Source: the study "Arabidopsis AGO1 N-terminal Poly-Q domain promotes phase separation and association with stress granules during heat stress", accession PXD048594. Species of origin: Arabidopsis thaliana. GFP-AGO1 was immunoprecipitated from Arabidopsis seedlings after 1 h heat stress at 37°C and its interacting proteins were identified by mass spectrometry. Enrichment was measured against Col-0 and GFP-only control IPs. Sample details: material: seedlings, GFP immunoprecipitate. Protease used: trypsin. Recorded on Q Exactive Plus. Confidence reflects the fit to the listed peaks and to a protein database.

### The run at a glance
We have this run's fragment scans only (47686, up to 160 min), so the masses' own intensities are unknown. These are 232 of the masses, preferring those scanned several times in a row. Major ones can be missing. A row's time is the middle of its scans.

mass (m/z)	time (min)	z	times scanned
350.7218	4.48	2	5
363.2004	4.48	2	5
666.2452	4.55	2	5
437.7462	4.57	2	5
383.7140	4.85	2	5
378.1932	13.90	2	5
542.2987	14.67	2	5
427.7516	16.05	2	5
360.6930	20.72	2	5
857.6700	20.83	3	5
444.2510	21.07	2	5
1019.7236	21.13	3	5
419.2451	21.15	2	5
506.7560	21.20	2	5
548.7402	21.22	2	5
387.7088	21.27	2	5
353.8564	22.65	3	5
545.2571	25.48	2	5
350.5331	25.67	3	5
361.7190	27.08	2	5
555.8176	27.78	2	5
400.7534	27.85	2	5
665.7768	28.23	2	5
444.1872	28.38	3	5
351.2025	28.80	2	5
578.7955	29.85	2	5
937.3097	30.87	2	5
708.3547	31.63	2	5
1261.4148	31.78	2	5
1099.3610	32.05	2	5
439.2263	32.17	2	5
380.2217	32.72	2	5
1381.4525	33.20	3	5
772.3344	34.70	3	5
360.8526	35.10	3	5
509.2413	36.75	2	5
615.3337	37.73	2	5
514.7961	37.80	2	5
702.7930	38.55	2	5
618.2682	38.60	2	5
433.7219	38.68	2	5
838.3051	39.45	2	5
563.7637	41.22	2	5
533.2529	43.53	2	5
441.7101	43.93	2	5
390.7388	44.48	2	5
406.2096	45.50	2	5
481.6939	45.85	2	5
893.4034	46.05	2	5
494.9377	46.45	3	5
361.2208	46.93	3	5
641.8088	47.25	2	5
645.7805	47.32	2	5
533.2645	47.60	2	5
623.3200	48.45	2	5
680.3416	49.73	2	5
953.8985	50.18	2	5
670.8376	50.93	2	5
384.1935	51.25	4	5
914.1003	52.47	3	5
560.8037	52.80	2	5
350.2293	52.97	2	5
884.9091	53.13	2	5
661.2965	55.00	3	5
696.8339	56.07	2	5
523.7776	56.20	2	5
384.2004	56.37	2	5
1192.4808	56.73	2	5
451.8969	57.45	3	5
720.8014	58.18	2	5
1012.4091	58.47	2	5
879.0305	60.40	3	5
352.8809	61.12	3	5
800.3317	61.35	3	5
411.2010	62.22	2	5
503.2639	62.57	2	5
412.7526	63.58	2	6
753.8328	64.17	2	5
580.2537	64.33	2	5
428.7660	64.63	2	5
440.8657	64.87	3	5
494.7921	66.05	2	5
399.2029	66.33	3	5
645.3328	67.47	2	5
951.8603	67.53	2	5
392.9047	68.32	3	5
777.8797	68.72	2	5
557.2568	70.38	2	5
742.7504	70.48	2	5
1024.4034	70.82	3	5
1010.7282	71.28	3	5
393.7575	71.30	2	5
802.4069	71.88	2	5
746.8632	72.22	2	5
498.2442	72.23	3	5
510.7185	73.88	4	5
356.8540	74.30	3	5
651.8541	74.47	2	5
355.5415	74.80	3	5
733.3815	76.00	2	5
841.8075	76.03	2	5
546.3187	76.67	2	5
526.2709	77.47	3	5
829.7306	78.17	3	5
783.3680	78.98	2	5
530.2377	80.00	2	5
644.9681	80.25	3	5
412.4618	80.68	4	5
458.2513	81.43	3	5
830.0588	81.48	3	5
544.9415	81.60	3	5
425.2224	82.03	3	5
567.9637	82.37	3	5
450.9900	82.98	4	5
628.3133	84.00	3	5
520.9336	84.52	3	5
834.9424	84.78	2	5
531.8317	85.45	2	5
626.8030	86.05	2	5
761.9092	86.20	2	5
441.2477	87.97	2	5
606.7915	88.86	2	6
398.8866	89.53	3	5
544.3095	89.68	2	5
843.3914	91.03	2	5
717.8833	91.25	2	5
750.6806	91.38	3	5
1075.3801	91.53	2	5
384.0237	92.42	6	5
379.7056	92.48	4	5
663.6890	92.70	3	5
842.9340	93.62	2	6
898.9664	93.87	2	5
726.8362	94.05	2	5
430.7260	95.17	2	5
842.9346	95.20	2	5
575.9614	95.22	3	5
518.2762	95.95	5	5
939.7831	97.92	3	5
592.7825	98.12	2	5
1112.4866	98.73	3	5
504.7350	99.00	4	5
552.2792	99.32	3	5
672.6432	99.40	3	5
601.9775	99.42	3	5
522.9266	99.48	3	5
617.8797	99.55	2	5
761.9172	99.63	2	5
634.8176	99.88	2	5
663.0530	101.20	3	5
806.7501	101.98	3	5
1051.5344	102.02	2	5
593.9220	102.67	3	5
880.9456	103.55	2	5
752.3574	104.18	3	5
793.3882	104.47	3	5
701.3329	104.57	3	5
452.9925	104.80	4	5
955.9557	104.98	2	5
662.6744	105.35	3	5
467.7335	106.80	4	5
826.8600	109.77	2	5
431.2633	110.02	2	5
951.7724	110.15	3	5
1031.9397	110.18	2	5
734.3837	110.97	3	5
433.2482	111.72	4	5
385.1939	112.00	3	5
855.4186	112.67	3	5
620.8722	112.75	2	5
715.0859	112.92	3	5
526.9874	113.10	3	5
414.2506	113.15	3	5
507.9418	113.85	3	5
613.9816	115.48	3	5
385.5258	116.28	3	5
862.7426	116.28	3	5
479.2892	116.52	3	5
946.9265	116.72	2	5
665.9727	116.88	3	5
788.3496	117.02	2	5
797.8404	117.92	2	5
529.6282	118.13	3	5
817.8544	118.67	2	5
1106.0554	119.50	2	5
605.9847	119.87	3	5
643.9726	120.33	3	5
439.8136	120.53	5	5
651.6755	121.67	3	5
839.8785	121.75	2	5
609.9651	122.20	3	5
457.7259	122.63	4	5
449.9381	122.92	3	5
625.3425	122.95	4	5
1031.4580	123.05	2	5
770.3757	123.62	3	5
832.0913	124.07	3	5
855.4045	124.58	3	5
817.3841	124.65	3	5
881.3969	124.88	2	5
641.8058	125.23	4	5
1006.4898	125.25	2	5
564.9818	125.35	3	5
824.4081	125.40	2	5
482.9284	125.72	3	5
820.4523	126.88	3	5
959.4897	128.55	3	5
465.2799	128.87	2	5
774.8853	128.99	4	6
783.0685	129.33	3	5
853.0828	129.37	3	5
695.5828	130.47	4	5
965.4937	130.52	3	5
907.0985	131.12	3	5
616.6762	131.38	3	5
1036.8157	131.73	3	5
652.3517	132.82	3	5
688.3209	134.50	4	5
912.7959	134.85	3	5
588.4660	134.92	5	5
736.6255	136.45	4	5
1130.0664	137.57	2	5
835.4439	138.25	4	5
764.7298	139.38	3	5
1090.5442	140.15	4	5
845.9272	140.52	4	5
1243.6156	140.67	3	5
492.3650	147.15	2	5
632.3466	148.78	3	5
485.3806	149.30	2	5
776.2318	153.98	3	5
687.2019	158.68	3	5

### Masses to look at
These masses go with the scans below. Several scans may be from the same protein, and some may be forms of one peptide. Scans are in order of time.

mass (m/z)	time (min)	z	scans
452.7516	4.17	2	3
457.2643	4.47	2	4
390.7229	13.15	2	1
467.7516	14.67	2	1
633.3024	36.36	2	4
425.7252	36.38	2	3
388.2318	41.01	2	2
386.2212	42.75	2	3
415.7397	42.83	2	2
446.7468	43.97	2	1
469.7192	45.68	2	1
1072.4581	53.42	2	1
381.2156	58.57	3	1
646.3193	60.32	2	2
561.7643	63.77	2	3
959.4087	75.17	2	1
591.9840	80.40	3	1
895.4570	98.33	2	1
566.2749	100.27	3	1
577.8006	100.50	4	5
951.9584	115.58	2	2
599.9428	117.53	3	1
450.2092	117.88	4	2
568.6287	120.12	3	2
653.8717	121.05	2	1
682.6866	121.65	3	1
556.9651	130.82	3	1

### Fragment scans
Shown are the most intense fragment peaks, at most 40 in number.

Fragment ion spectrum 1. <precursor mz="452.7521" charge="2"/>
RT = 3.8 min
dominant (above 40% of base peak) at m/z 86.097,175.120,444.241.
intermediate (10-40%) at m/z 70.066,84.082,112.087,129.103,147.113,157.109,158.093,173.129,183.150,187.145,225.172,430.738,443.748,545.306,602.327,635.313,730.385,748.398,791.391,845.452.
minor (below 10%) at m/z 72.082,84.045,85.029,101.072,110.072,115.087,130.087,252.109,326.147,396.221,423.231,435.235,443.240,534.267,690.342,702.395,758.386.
Top hit: RITSSGQR [almost certain]
Labelled peaks:
- 86.097: Imm-L/I
- 444.241: p-NH3^2
- 175.120: y1
- 443.748: p-H2O^2
- 748.398: y7
- 635.313: y6
- 730.385: b7
- 112.087: Imm-R-NH3
- 158.093: y1-NH3
- 157.109: y1-H2O
- 602.327: b6
- 545.306: b5
- 84.045: Imm-Q-NH3
- 101.072: Imm-Q
- 702.395: a7
- 534.267: y5

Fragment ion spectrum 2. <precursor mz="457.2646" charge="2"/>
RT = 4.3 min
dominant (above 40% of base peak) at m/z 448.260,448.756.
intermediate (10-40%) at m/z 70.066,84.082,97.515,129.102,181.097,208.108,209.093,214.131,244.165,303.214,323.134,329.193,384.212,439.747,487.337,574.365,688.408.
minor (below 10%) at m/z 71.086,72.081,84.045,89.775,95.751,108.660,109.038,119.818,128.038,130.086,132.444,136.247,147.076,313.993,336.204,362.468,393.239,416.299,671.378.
Top hit: QPNSAIRK [almost certain]
Labelled peaks:
- 448.260: p-H2O^2
- 448.756: p-NH3^2
- 384.212: b7^2
- 688.408: y6
- 208.108: b2-H2O
- 70.066: Imm-P
- 209.093: b2-NH3
- 129.102: y1-H2O
- 84.082: Imm-K-NH3
- 487.337: y4
- 574.365: y5
- 323.134: b3-NH3
- 303.214: y2
- 130.086: y1-NH3
- 416.299: y3
- 671.378: y6-NH3
- 84.045: Imm-Q-NH3
- 393.239: y7^2

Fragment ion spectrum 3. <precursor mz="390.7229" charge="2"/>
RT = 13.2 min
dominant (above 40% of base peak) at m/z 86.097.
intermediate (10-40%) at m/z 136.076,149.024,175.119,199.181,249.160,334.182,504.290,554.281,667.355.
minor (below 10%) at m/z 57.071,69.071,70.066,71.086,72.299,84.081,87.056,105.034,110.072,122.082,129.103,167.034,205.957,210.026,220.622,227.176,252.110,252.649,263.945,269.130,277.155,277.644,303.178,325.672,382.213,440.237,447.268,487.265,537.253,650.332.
Top hit: IYGGSKR [almost certain]
Labelled peaks:
- 86.097: Imm-L/I
- 504.290: y5
- 136.076: Imm-Y
- 249.160: a2
- 667.355: y6
- 175.119: y1
- 277.155: b2
- 84.081: Imm-K-NH3
- 252.649: y5^2
- 650.332: y6-NH3
- 447.268: y4
- 487.265: y5-NH3
- 382.213: p-NH3^2

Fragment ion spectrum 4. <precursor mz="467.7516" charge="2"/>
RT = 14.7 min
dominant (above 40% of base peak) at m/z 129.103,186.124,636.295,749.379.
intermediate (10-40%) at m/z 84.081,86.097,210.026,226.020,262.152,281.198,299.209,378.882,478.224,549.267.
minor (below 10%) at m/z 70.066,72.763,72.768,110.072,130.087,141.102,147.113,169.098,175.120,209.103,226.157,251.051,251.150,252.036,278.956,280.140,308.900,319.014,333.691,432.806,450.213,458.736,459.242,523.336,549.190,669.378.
Top hit: GKISASESR [almost certain]
Labelled peaks:
- 636.295: y6
- 749.379: y7
- 186.124: b2
- 84.081: Imm-K-NH3
- 299.209: b3
- 549.267: y5
- 281.198: b3-H2O
- 478.224: y4
- 86.097: Imm-L/I
- 262.152: y2
- 175.120: y1
- 169.098: b2-NH3
- 459.242: p-NH3^2

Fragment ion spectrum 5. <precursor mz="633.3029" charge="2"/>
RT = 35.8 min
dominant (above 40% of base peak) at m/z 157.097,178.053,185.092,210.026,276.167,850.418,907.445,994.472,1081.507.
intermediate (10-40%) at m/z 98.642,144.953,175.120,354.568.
Top hit: SPSSGGTSTLDTR [almost certain]
Labelled peaks:
- 276.167: y2
- 185.092: b2
- 1081.507: y11
- 157.097: a2
- 994.472: y10
- 850.418: y8
- 907.445: y9
- 175.120: y1

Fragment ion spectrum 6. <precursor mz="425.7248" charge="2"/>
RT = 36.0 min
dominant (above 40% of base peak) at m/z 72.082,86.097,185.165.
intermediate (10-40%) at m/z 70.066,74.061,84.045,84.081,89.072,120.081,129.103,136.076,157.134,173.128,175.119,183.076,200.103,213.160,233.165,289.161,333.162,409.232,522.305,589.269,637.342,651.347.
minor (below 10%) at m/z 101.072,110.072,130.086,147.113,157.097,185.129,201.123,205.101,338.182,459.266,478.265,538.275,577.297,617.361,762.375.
Top hit: AQEAIYR [highly likely]
Labelled peaks:
- 86.097: Imm-L/I
- 651.347: y5
- 175.119: y1
- 200.103: b2
- 183.076: b2-NH3
- 522.305: y4
- 136.076: Imm-Y
- 84.045: Imm-E-H2O
- 338.182: y2
- 762.375: y6-NH3
- 101.072: Imm-Q

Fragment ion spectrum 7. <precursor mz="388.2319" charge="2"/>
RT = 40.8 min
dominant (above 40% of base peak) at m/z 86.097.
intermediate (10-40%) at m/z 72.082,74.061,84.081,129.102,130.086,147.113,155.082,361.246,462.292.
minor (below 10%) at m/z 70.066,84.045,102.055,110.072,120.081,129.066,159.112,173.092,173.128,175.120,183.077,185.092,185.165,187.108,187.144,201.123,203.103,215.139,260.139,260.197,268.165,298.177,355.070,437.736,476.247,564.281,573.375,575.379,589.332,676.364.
Top hit: EAITTIK [almost certain]
Labelled peaks:
- 86.097: Imm-L/I
- 462.292: y4
- 129.102: y1-H2O
- 147.113: y1
- 84.081: Imm-K-NH3
- 74.061: Imm-T
- 361.246: y3
- 130.086: y1-NH3
- 260.197: y2
- 575.379: y5
- 84.045: Imm-E-H2O
- 183.077: b2-H2O
- 173.092: a2
- 187.144: internal IT-CO
- 215.139: internal IT
- 102.055: a1
- 185.092: internal TT-H2O
- 203.103: internal TT

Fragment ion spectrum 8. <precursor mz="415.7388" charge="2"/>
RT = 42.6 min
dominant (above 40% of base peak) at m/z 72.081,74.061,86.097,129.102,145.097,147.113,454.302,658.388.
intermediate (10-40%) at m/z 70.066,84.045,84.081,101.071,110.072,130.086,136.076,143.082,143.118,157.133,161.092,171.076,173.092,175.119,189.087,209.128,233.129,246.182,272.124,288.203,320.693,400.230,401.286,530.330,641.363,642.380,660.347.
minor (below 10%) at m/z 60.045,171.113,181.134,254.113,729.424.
Top hit: TAQEILR [almost certain]
Labelled peaks:
- 86.097: Imm-L/I
- 74.061: a1
- 145.097: a2
- 658.388: y5
- 175.119: y1
- 101.071: Imm-Q
- 173.092: b2
- 530.330: y4
- 320.693: y5-H2O^2
- 84.045: Imm-E-H2O
- 401.286: y3
- 288.203: y2
- 641.363: y5-NH3
- 729.424: y6

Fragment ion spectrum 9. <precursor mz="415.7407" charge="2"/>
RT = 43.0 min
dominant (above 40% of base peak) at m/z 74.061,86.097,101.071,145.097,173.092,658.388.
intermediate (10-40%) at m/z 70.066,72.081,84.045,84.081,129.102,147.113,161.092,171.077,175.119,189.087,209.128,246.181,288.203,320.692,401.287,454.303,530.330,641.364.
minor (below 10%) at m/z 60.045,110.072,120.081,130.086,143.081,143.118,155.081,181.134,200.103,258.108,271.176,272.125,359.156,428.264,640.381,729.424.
Same precursor as scan 8 and at about the same time. Shared peaks include scan 8's b2, y1, y2, y3, y4, y5 and y6.
Top hit: TAQEILR [almost certain]
Labelled peaks:
- 145.097: a2
- 74.061: a1
- 86.097: Imm-L/I
- 658.388: y5
- 101.071: Imm-Q
- 173.092: b2
- 530.330: y4
- 320.692: y5-H2O^2
- 175.119: y1
- 641.364: y5-NH3
- 401.287: y3
- 288.203: y2
- 84.045: Imm-E-H2O
- 729.424: y6
- 200.103: internal AQ
- 640.381: y5-H2O
- 258.108: internal QE
- 271.176: y2-NH3
- 155.081: b2-H2O

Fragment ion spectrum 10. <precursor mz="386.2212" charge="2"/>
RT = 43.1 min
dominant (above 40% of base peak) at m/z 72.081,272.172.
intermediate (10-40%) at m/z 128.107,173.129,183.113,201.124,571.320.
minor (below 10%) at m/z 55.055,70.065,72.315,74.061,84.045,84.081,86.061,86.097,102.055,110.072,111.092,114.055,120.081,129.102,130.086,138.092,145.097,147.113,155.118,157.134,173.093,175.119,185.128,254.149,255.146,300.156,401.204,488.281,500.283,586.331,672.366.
Top hit: VTALDPR [highly likely]
Labelled peaks:
- 272.172: y2
- 72.081: Imm-V
- 173.129: a2
- 201.124: b2
- 183.113: b2-H2O
- 571.320: y5
- 86.097: Imm-L/I
- 175.119: y1
- 254.149: b3-H2O
- 672.366: y6
- 173.093: internal TA
- 74.061: Imm-T
- 255.146: y2-NH3
- 500.283: y4
- 145.097: internal TA-CO
- 70.065: Imm-P
- 401.204: internal TALD
- 157.134: internal AL-CO
- 185.128: internal AL
- 300.156: internal ALD

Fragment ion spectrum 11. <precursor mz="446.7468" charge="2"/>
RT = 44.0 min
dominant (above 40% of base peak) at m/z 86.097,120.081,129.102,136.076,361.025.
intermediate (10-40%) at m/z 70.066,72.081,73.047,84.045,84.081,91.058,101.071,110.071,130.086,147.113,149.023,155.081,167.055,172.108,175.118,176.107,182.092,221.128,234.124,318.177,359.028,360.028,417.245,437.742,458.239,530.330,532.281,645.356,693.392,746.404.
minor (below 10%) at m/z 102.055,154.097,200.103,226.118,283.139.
Top hit: QAYLVGNK [almost certain]
Labelled peaks:
- 86.097: Imm-L/I
- 129.102: y1-H2O
- 136.076: Imm-Y
- 318.177: y3
- 417.245: y4
- 147.113: y1
- 72.081: Imm-V
- 84.081: Imm-K-NH3
- 437.742: p-H2O^2
- 84.045: Imm-Q-NH3
- 101.071: a1
- 130.086: y1-NH3
- 182.092: b2-H2O
- 693.392: y6
- 530.330: y5
- 172.108: a2
- 458.239: b4-H2O
- 200.103: b2

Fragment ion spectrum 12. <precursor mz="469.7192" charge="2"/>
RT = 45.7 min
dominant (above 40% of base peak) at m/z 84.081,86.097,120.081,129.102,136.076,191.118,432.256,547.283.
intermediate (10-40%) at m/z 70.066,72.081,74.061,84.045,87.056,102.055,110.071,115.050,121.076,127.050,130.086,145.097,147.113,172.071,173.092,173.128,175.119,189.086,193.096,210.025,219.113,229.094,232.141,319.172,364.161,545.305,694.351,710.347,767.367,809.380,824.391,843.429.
Top hit: GGGGYDLSGR [almost certain]
Labelled peaks:
- 547.283: y5
- 136.076: Imm-Y
- 86.097: Imm-L/I
- 432.256: y4
- 319.172: y3
- 175.119: y1
- 115.050: b2
- 710.347: y6
- 87.056: a2
- 767.367: y7
- 229.094: b4
- 172.071: b3
- 232.141: y2
- 824.391: y8

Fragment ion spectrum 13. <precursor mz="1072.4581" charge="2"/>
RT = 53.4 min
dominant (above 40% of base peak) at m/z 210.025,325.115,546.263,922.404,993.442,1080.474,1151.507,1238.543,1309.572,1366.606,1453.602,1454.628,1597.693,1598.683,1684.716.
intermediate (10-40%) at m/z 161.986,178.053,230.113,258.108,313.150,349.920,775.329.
Top hit: TTQESGSSGASASAFNDQQDR [almost certain]
Labelled peaks:
- 1238.543: y11
- 1080.474: y9
- 1684.716: y17
- 922.404: y7
- 993.442: y8
- 1598.683: b17
- 1366.606: y13
- 546.263: y4
- 1597.693: y16
- 1309.572: y12
- 1151.507: y10
- 775.329: y6
- 230.113: internal TQ
- 258.108: internal QE
- 313.150: b3-H2O

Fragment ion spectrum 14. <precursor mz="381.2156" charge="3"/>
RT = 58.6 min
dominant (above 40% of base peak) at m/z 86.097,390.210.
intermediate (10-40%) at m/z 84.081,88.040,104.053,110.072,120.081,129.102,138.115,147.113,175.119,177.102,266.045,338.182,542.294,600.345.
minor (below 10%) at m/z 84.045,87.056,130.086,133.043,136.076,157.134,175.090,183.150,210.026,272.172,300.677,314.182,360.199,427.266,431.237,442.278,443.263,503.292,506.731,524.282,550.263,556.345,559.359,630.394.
Top hit: KANLDPITNR [almost certain]
Labelled peaks:
- 86.097: Imm-L/I
- 390.210: y3
- 84.081: Imm-K-NH3
- 175.119: y1
- 88.040: Imm-D
- 600.345: y5
- 542.294: b5
- 427.266: b4
- 503.292: y4
- 314.182: b3
- 300.677: y5^2
- 87.056: Imm-N
- 524.282: b5-H2O

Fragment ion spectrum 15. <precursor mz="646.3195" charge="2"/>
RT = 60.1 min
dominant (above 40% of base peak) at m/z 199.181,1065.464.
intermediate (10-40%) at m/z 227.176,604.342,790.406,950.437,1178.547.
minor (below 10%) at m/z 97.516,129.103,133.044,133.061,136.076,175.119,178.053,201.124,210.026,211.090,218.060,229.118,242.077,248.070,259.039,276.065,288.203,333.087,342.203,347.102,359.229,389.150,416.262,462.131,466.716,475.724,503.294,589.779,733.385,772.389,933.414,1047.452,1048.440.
Top hit: IIDC(cam)GETSQIR [almost certain]
Labelled peaks:
- 1065.464: y9
- 199.181: a2
- 790.406: y7
- 950.437: y8
- 227.176: b2
- 604.342: y5
- 1178.547: y10
- 342.203: b3
- 175.119: y1
- 503.294: y4
- 733.385: y6
- 276.065: internal DC(cam)
- 475.724: y8^2
- 1047.452: y9-H2O
- 1048.440: y9-NH3
- 288.203: y2
- 133.044: Imm-C(cam)
- 229.118: internal ID
- 248.070: internal DC(cam)-CO
- 416.262: y3
- 333.087: internal DC(cam)G
- 389.150: internal IDC(cam)
- 347.102: internal C(cam)GE
- 462.131: internal DC(cam)GE
- 201.124: internal ID-CO
- 772.389: y7-H2O
- 933.414: y8-NH3
- 589.779: y10^2
- 218.060: internal C(cam)G
- 466.716: y8-H2O^2

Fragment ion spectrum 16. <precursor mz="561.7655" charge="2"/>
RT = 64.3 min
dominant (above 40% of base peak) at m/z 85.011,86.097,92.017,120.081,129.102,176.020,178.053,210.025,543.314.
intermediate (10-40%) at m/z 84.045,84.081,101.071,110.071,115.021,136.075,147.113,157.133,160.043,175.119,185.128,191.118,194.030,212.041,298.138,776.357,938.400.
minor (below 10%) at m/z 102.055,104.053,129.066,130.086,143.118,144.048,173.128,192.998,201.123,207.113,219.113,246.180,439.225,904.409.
Top hit: LASQDSGMWK [about even]
Labelled peaks:
- 86.097: Imm-L/I
- 129.102: y1-H2O
- 101.071: Imm-Q
- 84.081: Imm-K-NH3
- 147.113: y1
- 84.045: Imm-Q-NH3
- 157.133: a2
- 938.400: y8
- 185.128: b2
- 130.086: y1-NH3
- 104.053: Imm-M

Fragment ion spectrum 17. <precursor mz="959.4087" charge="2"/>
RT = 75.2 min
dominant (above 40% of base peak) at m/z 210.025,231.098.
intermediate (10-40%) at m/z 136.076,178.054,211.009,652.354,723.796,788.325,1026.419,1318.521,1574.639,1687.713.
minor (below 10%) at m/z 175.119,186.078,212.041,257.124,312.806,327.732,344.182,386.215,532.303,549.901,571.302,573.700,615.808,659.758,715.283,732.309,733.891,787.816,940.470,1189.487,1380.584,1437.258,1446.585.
Top hit: IGHESSENGDYEQQIPD [highly likely]
Labelled peaks:
- 231.098: y2
- 1687.713: b15
- 1574.639: b14
- 1026.419: b10
- 136.076: Imm-Y
- 1318.521: b12
- 723.796: b13^2
- 257.124: internal QQ
- 659.758: b12^2
- 787.816: b14^2
- 344.182: y3
- 1189.487: b11
- 1446.585: b13
- 715.283: b13-NH3^2

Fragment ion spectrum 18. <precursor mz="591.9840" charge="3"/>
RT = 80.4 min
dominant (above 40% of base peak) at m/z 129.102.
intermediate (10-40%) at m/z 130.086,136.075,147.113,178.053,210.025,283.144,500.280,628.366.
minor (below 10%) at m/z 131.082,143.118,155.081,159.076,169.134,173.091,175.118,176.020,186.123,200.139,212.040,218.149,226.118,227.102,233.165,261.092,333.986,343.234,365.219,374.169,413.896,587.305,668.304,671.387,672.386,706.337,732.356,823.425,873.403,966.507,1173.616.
Top hit: KMELVGTSDGKPTSPVK [highly likely]
Labelled peaks:
- 129.102: y1-H2O
- 628.366: y6
- 147.113: y1
- 130.086: y1-NH3
- 1173.616: y12
- 823.425: y16^2
- 587.305: y12^2
- 343.234: y3

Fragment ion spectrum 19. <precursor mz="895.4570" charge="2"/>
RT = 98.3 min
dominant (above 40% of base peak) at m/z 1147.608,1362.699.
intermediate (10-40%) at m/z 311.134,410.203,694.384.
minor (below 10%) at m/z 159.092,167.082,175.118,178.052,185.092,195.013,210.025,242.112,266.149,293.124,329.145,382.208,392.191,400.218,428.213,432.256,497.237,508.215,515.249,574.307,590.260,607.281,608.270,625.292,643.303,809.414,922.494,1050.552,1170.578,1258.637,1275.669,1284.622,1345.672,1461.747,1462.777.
Top hit: SGPSVSQPGAIDYVSAVR [almost certain]
Labelled peaks:
- 1147.608: y11
- 1362.699: y13
- 410.203: b5-H2O
- 694.384: y6
- 311.134: b4-H2O
- 1275.669: y12
- 625.292: b7-H2O
- 1050.552: y10
- 1258.637: y12-NH3
- 428.213: b5
- 400.218: a5
- 922.494: y8
- 809.414: y7
- 1461.747: y14
- 643.303: b7
- 497.237: b6-H2O
- 574.307: y11^2
- 242.112: b3
- 1345.672: y13-NH3
- 175.118: y1
- 329.145: b4
- 515.249: b6
- 432.256: y4
- 185.092: internal PS
- 167.082: internal PS-H2O

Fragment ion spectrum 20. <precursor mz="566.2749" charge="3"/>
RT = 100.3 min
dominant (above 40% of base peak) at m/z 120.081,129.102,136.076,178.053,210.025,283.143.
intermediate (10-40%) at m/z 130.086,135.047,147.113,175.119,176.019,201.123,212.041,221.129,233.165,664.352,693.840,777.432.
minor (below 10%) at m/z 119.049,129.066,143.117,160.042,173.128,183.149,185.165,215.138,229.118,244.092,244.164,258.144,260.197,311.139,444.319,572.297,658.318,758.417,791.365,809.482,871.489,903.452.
Top hit: YFAGDSC(cam)SDHIALLK [highly likely]
Labelled peaks:
- 136.076: Imm-Y
- 120.081: Imm-F
- 129.102: y1-H2O
- 283.143: a2
- 147.113: y1
- 130.086: y1-NH3
- 693.840: y13^2
- 260.197: y2
- 129.066: internal AG
- 658.318: y12^2
- 311.139: b2
- 572.297: y10^2
- 809.482: y7
- 444.319: y4
- 244.092: internal AGD

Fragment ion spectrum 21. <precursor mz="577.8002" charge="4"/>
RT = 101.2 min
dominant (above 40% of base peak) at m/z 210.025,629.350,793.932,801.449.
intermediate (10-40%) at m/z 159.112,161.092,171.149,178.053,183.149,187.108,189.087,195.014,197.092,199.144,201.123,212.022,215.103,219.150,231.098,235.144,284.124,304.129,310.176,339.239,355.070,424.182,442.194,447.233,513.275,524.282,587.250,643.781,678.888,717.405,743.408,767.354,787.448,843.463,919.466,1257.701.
Top hit: (ac)-ATSGTYVTEVPLKGSAEKHYK [almost certain]
Labelled peaks:
- 629.350: y11^2
- 793.932: y14^2
- 919.466: y8
- 843.463: y15^2
- 215.103: b2
- 678.888: y12^2
- 1257.701: y11
- 231.098: internal TE
- 201.123: internal VT
- 197.092: b2-H2O
- 743.408: y13^2
- 161.092: internal TS-CO
- 189.087: internal TS
- 442.194: b5-H2O
- 284.124: b3-H2O
- 310.176: y2
- 447.233: y3
- 524.282: y9^2
- 339.239: internal PLK
- 187.108: a2

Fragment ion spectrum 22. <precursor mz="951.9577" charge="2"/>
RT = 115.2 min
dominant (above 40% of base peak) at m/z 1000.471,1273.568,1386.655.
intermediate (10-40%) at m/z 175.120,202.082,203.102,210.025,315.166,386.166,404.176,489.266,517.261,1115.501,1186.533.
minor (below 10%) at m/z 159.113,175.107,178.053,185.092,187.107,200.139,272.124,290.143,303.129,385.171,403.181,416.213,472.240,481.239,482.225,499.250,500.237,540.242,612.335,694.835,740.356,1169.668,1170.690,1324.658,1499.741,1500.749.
Top hit: TTSNILSADPYSLSYDR [almost certain]
Labelled peaks:
- 1000.471: y8
- 1273.568: y11
- 1386.655: y12
- 517.261: b5
- 1115.501: y9
- 404.176: b4
- 1186.533: y10
- 175.120: y1
- 386.166: b4-H2O
- 202.082: internal SN
- 489.266: a5
- 203.102: b2
- 315.166: internal SNI
- 499.250: b5-H2O
- 500.237: b5-NH3
- 540.242: y4
- 740.356: y6
- 1500.749: y13+i
- 416.213: internal TSNI
- 175.107: a2
- 612.335: b6-H2O
- 272.124: b3-H2O
- 1499.741: y13
- 185.092: b2-H2O
- 303.129: internal TSN
- 290.143: y2

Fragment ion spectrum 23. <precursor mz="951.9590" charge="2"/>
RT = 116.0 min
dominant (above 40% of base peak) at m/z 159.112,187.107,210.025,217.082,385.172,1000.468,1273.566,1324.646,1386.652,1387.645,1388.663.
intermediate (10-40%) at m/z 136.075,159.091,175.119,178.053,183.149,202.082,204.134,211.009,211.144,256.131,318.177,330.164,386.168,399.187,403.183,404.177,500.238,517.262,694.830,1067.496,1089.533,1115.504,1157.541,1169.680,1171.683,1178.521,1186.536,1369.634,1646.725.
The same precursor as scan 22. Recurring here: scan 22's b4, b5, y1, y8, y9, y10, y11 and y12.
Top hit: TTSNILSADPYSLSYDR [highly likely]
Labelled peaks:
- 1000.468: y8
- 1387.645: y12+i
- 1273.566: y11
- 1386.652: y12
- 1115.504: y9
- 386.168: b4-H2O
- 404.177: b4
- 175.119: y1
- 1369.634: y12-NH3
- 1186.536: y10
- 136.075: Imm-Y
- 517.262: b5
- 500.238: b5-NH3

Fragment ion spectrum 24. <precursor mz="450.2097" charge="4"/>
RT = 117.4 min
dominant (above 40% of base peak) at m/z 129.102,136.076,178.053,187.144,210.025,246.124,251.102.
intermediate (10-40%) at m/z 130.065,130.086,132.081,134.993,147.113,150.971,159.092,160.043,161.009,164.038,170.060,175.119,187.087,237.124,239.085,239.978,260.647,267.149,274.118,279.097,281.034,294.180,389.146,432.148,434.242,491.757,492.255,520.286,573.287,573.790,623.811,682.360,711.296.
Top hit: SWDYTYDGKKEMFK [almost certain]
Labelled peaks:
- 136.076: Imm-Y
- 129.102: y1-H2O
- 246.124: a2
- 389.146: b3
- 130.086: y1-NH3
- 274.118: b2
- 147.113: y1
- 434.242: y7^2
- 623.811: y10^2
- 159.092: Imm-W
- 682.360: y5
- 573.790: y9^2+i
- 573.287: y9^2
- 294.180: y2
- 491.757: y8^2

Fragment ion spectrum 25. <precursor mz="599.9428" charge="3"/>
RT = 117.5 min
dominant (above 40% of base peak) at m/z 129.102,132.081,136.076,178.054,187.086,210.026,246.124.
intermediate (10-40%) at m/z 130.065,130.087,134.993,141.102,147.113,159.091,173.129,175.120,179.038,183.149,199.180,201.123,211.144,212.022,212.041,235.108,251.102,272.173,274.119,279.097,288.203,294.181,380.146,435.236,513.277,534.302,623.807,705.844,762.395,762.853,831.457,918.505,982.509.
Same neutral mass as scan 24, at another charge and at about the same time. Recurring here: scan 24's b2, y1, y2 and y10^2.
Top hit: SWDYTYDGKKEMFK [highly likely]
Labelled peaks:
- 129.102: y1-H2O
- 136.076: Imm-Y
- 246.124: a2
- 274.119: b2
- 762.853: y12^2
- 147.113: y1
- 159.091: Imm-W
- 130.087: y1-NH3
- 294.181: y2
- 982.509: y8
- 380.146: internal DYT
- 623.807: y10^2

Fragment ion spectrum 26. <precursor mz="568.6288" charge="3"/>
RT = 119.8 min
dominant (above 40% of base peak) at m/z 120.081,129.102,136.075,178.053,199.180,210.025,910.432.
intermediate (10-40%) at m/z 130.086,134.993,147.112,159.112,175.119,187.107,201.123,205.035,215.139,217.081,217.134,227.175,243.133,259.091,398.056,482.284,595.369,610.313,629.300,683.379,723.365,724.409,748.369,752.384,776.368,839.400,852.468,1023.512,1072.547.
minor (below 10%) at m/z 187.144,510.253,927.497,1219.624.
Top hit: IIEEFGYQEIGHLR [almost certain]
Labelled peaks:
- 199.180: a2
- 120.081: Imm-F
- 136.075: Imm-Y
- 227.175: b2
- 482.284: y4
- 724.409: y6
- 852.468: y7
- 1072.547: y9
- 175.119: y1
- 595.369: y5
- 610.313: y10^2
- 1219.624: y10

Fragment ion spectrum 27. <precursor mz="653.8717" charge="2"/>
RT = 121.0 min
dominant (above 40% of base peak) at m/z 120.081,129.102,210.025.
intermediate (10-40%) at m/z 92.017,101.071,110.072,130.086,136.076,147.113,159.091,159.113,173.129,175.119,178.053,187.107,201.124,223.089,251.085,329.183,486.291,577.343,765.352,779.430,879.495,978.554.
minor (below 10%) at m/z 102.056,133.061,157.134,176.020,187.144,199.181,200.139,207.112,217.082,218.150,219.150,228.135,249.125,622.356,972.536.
Top hit: SLQVGSIGSFLAK [almost certain]
Labelled peaks:
- 120.081: Imm-F
- 129.102: y1-H2O
- 101.071: Imm-Q
- 879.495: y9
- 173.129: a2
- 201.124: b2
- 147.113: y1
- 329.183: b3
- 978.554: y10
- 130.086: y1-NH3
- 622.356: y6
- 200.139: y2-H2O
- 218.150: y2

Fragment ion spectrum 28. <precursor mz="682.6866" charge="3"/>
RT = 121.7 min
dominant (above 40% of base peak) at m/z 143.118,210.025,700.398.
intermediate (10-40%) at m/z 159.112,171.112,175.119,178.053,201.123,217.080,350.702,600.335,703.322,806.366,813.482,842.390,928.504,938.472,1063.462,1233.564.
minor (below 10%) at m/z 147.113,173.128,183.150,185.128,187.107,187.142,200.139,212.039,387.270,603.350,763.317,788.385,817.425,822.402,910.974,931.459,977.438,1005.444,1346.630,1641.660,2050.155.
Top hit: AVSGRPGGC(cam)YLDIPTDVLR [almost certain]
Labelled peaks:
- 700.398: y6
- 143.118: a2
- 938.472: y17^2
- 159.112: internal VS-CO
- 928.504: y8
- 1233.564: b12
- 350.702: y6^2
- 175.119: y1
- 813.482: y7
- 171.112: b2
- 217.080: internal TD
- 842.390: b9
- 387.270: y3
- 603.350: y5
- 1005.444: b10
- 187.107: internal VS
- 788.385: y14^2

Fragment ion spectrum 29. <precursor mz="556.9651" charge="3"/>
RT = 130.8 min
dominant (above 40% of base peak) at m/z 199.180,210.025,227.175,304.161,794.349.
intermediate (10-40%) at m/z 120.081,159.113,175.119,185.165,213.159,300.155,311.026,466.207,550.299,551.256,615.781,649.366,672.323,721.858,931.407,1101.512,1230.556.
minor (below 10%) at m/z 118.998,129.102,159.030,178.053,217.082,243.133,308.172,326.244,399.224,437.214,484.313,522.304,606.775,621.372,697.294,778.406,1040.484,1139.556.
Top hit: ILVIEGLHPMFDER [almost certain]
Labelled peaks:
- 794.349: y6
- 199.180: a2
- 304.161: y2
- 227.175: b2
- 185.165: internal LV-CO
- 931.407: y7
- 721.858: y12^2
- 672.323: y11^2
- 213.159: internal LV
- 466.207: y7^2
- 615.781: y10^2
- 1230.556: y10
- 175.119: y1
- 1101.512: y9
- 120.081: Imm-F
- 551.256: y9^2
- 300.155: internal IEG
- 399.224: internal VIEG
- 437.214: internal EGLH
- 606.775: y10-H2O^2
- 308.172: internal GLH
- 326.244: b3
- 778.406: y13^2
- 243.133: internal IE
- 697.294: y5

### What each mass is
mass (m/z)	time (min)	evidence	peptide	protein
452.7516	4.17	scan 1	RITSSGQR	RPS19A (or a close relative)
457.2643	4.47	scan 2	QPNSAIRK	RPS23A (or a close relative)
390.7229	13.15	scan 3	IYGGSKR	RPS19A (or a close relative)
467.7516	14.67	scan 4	GKISASESR	atpA
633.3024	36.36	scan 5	SPSSGGTSTLDTR	CID7
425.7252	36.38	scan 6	AQEAIYR	CID7
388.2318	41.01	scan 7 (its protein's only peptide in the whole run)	EAITTIK	RPL10AB (rests on one peptide)
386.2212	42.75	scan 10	VTALDPR	At1g32060
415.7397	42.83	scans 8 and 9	TAQEILR	hypothetical protein (A0A5S9XNW4)
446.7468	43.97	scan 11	QAYLVGNK	CID7
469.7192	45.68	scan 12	GGGGYDLSGR	AHL14
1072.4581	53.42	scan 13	TTQESGSSGASASAFNDQQDR	At2g35920
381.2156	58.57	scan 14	KANLDPITNR	hypothetical protein (A0A5S9XNW4)
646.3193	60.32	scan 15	IIDC(cam)GETSQIR	CYP63
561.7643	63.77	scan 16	LASQDSGMWK (uncertain)	CID7, if the peptide is right
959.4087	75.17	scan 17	IGHESSENGDYEQQIPD	AHL14
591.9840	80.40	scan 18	KMELVGTSDGKPTSPVK	CYP63
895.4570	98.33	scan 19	SGPSVSQPGAIDYVSAVR	CID7
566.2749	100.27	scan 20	YFAGDSC(cam)SDHIALLK	At2g35920
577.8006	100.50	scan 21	(ac)-ATSGTYVTEVPLKGSAEKHYK	AT4G23670 protein (Q9SUR0)
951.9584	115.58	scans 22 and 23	TTSNILSADPYSLSYDR	hypothetical protein (A0A5S9XNW4)
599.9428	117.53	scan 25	SWDYTYDGKKEMFK	AT4G23670 protein (Q9SUR0)
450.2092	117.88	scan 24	SWDYTYDGKKEMFK	AT4G23670 protein (Q9SUR0)
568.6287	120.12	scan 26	IIEEFGYQEIGHLR	hypothetical protein (A0A5S9XNW4)
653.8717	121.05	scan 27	SLQVGSIGSFLAK	At2g35920
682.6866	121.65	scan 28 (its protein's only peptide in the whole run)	AVSGRPGGC(cam)YLDIPTDVLR	HACL (rests on one peptide)
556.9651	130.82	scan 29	ILVIEGLHPMFDER	At1g32060

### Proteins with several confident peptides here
- Scans 1 and 3: 2 peptides of Small ribosomal subunit protein eS19z (RPS19A, Q9SGA6). These scans cover residues 79-85 and 123-130 of its 143 residues. Each could also come from a close relative.
- Scans 5, 6, 11 and 19: 4 peptides of Polyadenylate-binding protein-interacting protein 7 (CID7, O64843). These scans cover residues 36-48, 324-341, 431-438 and 462-468 of its 567 residues. Scan 16 may belong here too.
- Scans 8, 9, 14, 22, 23 and 26: 4 peptides of hypothetical protein (At3g62730, A0A5S9XNW4). These scans cover residues 80-103 and 250-273 of its 317 residues.
- Scans 10 and 29: 2 peptides of Phosphoribulokinase, chloroplastic (At1g32060, P25697). These scans cover residues 117-123 and 166-179 of its 395 residues.
- Scans 12 and 17: 2 peptides of AT-hook motif nuclear-localized protein 14 (AHL14, A1L4X7). These scans cover residues 385-411 of its 411 residues.
- Scans 13, 20 and 27: 3 peptides of DExH-box ATP-dependent RNA helicase DExH1 (At2g35920, F4ILR7). These scans cover residues 157-177, 661-673 and 763-777 of its 995 residues.
- Scans 15 and 18: 2 peptides of Peptidyl-prolyl cis-trans isomerase CYP63 (CYP63, Q9LY75). These scans cover residues 152-179 of its 570 residues.
- Scans 21, 24 and 25: 2 peptides of AT4G23670 protein (At4g23670, Q9SUR0). These scans cover residues 2-22 and 57-70 of its 151 residues.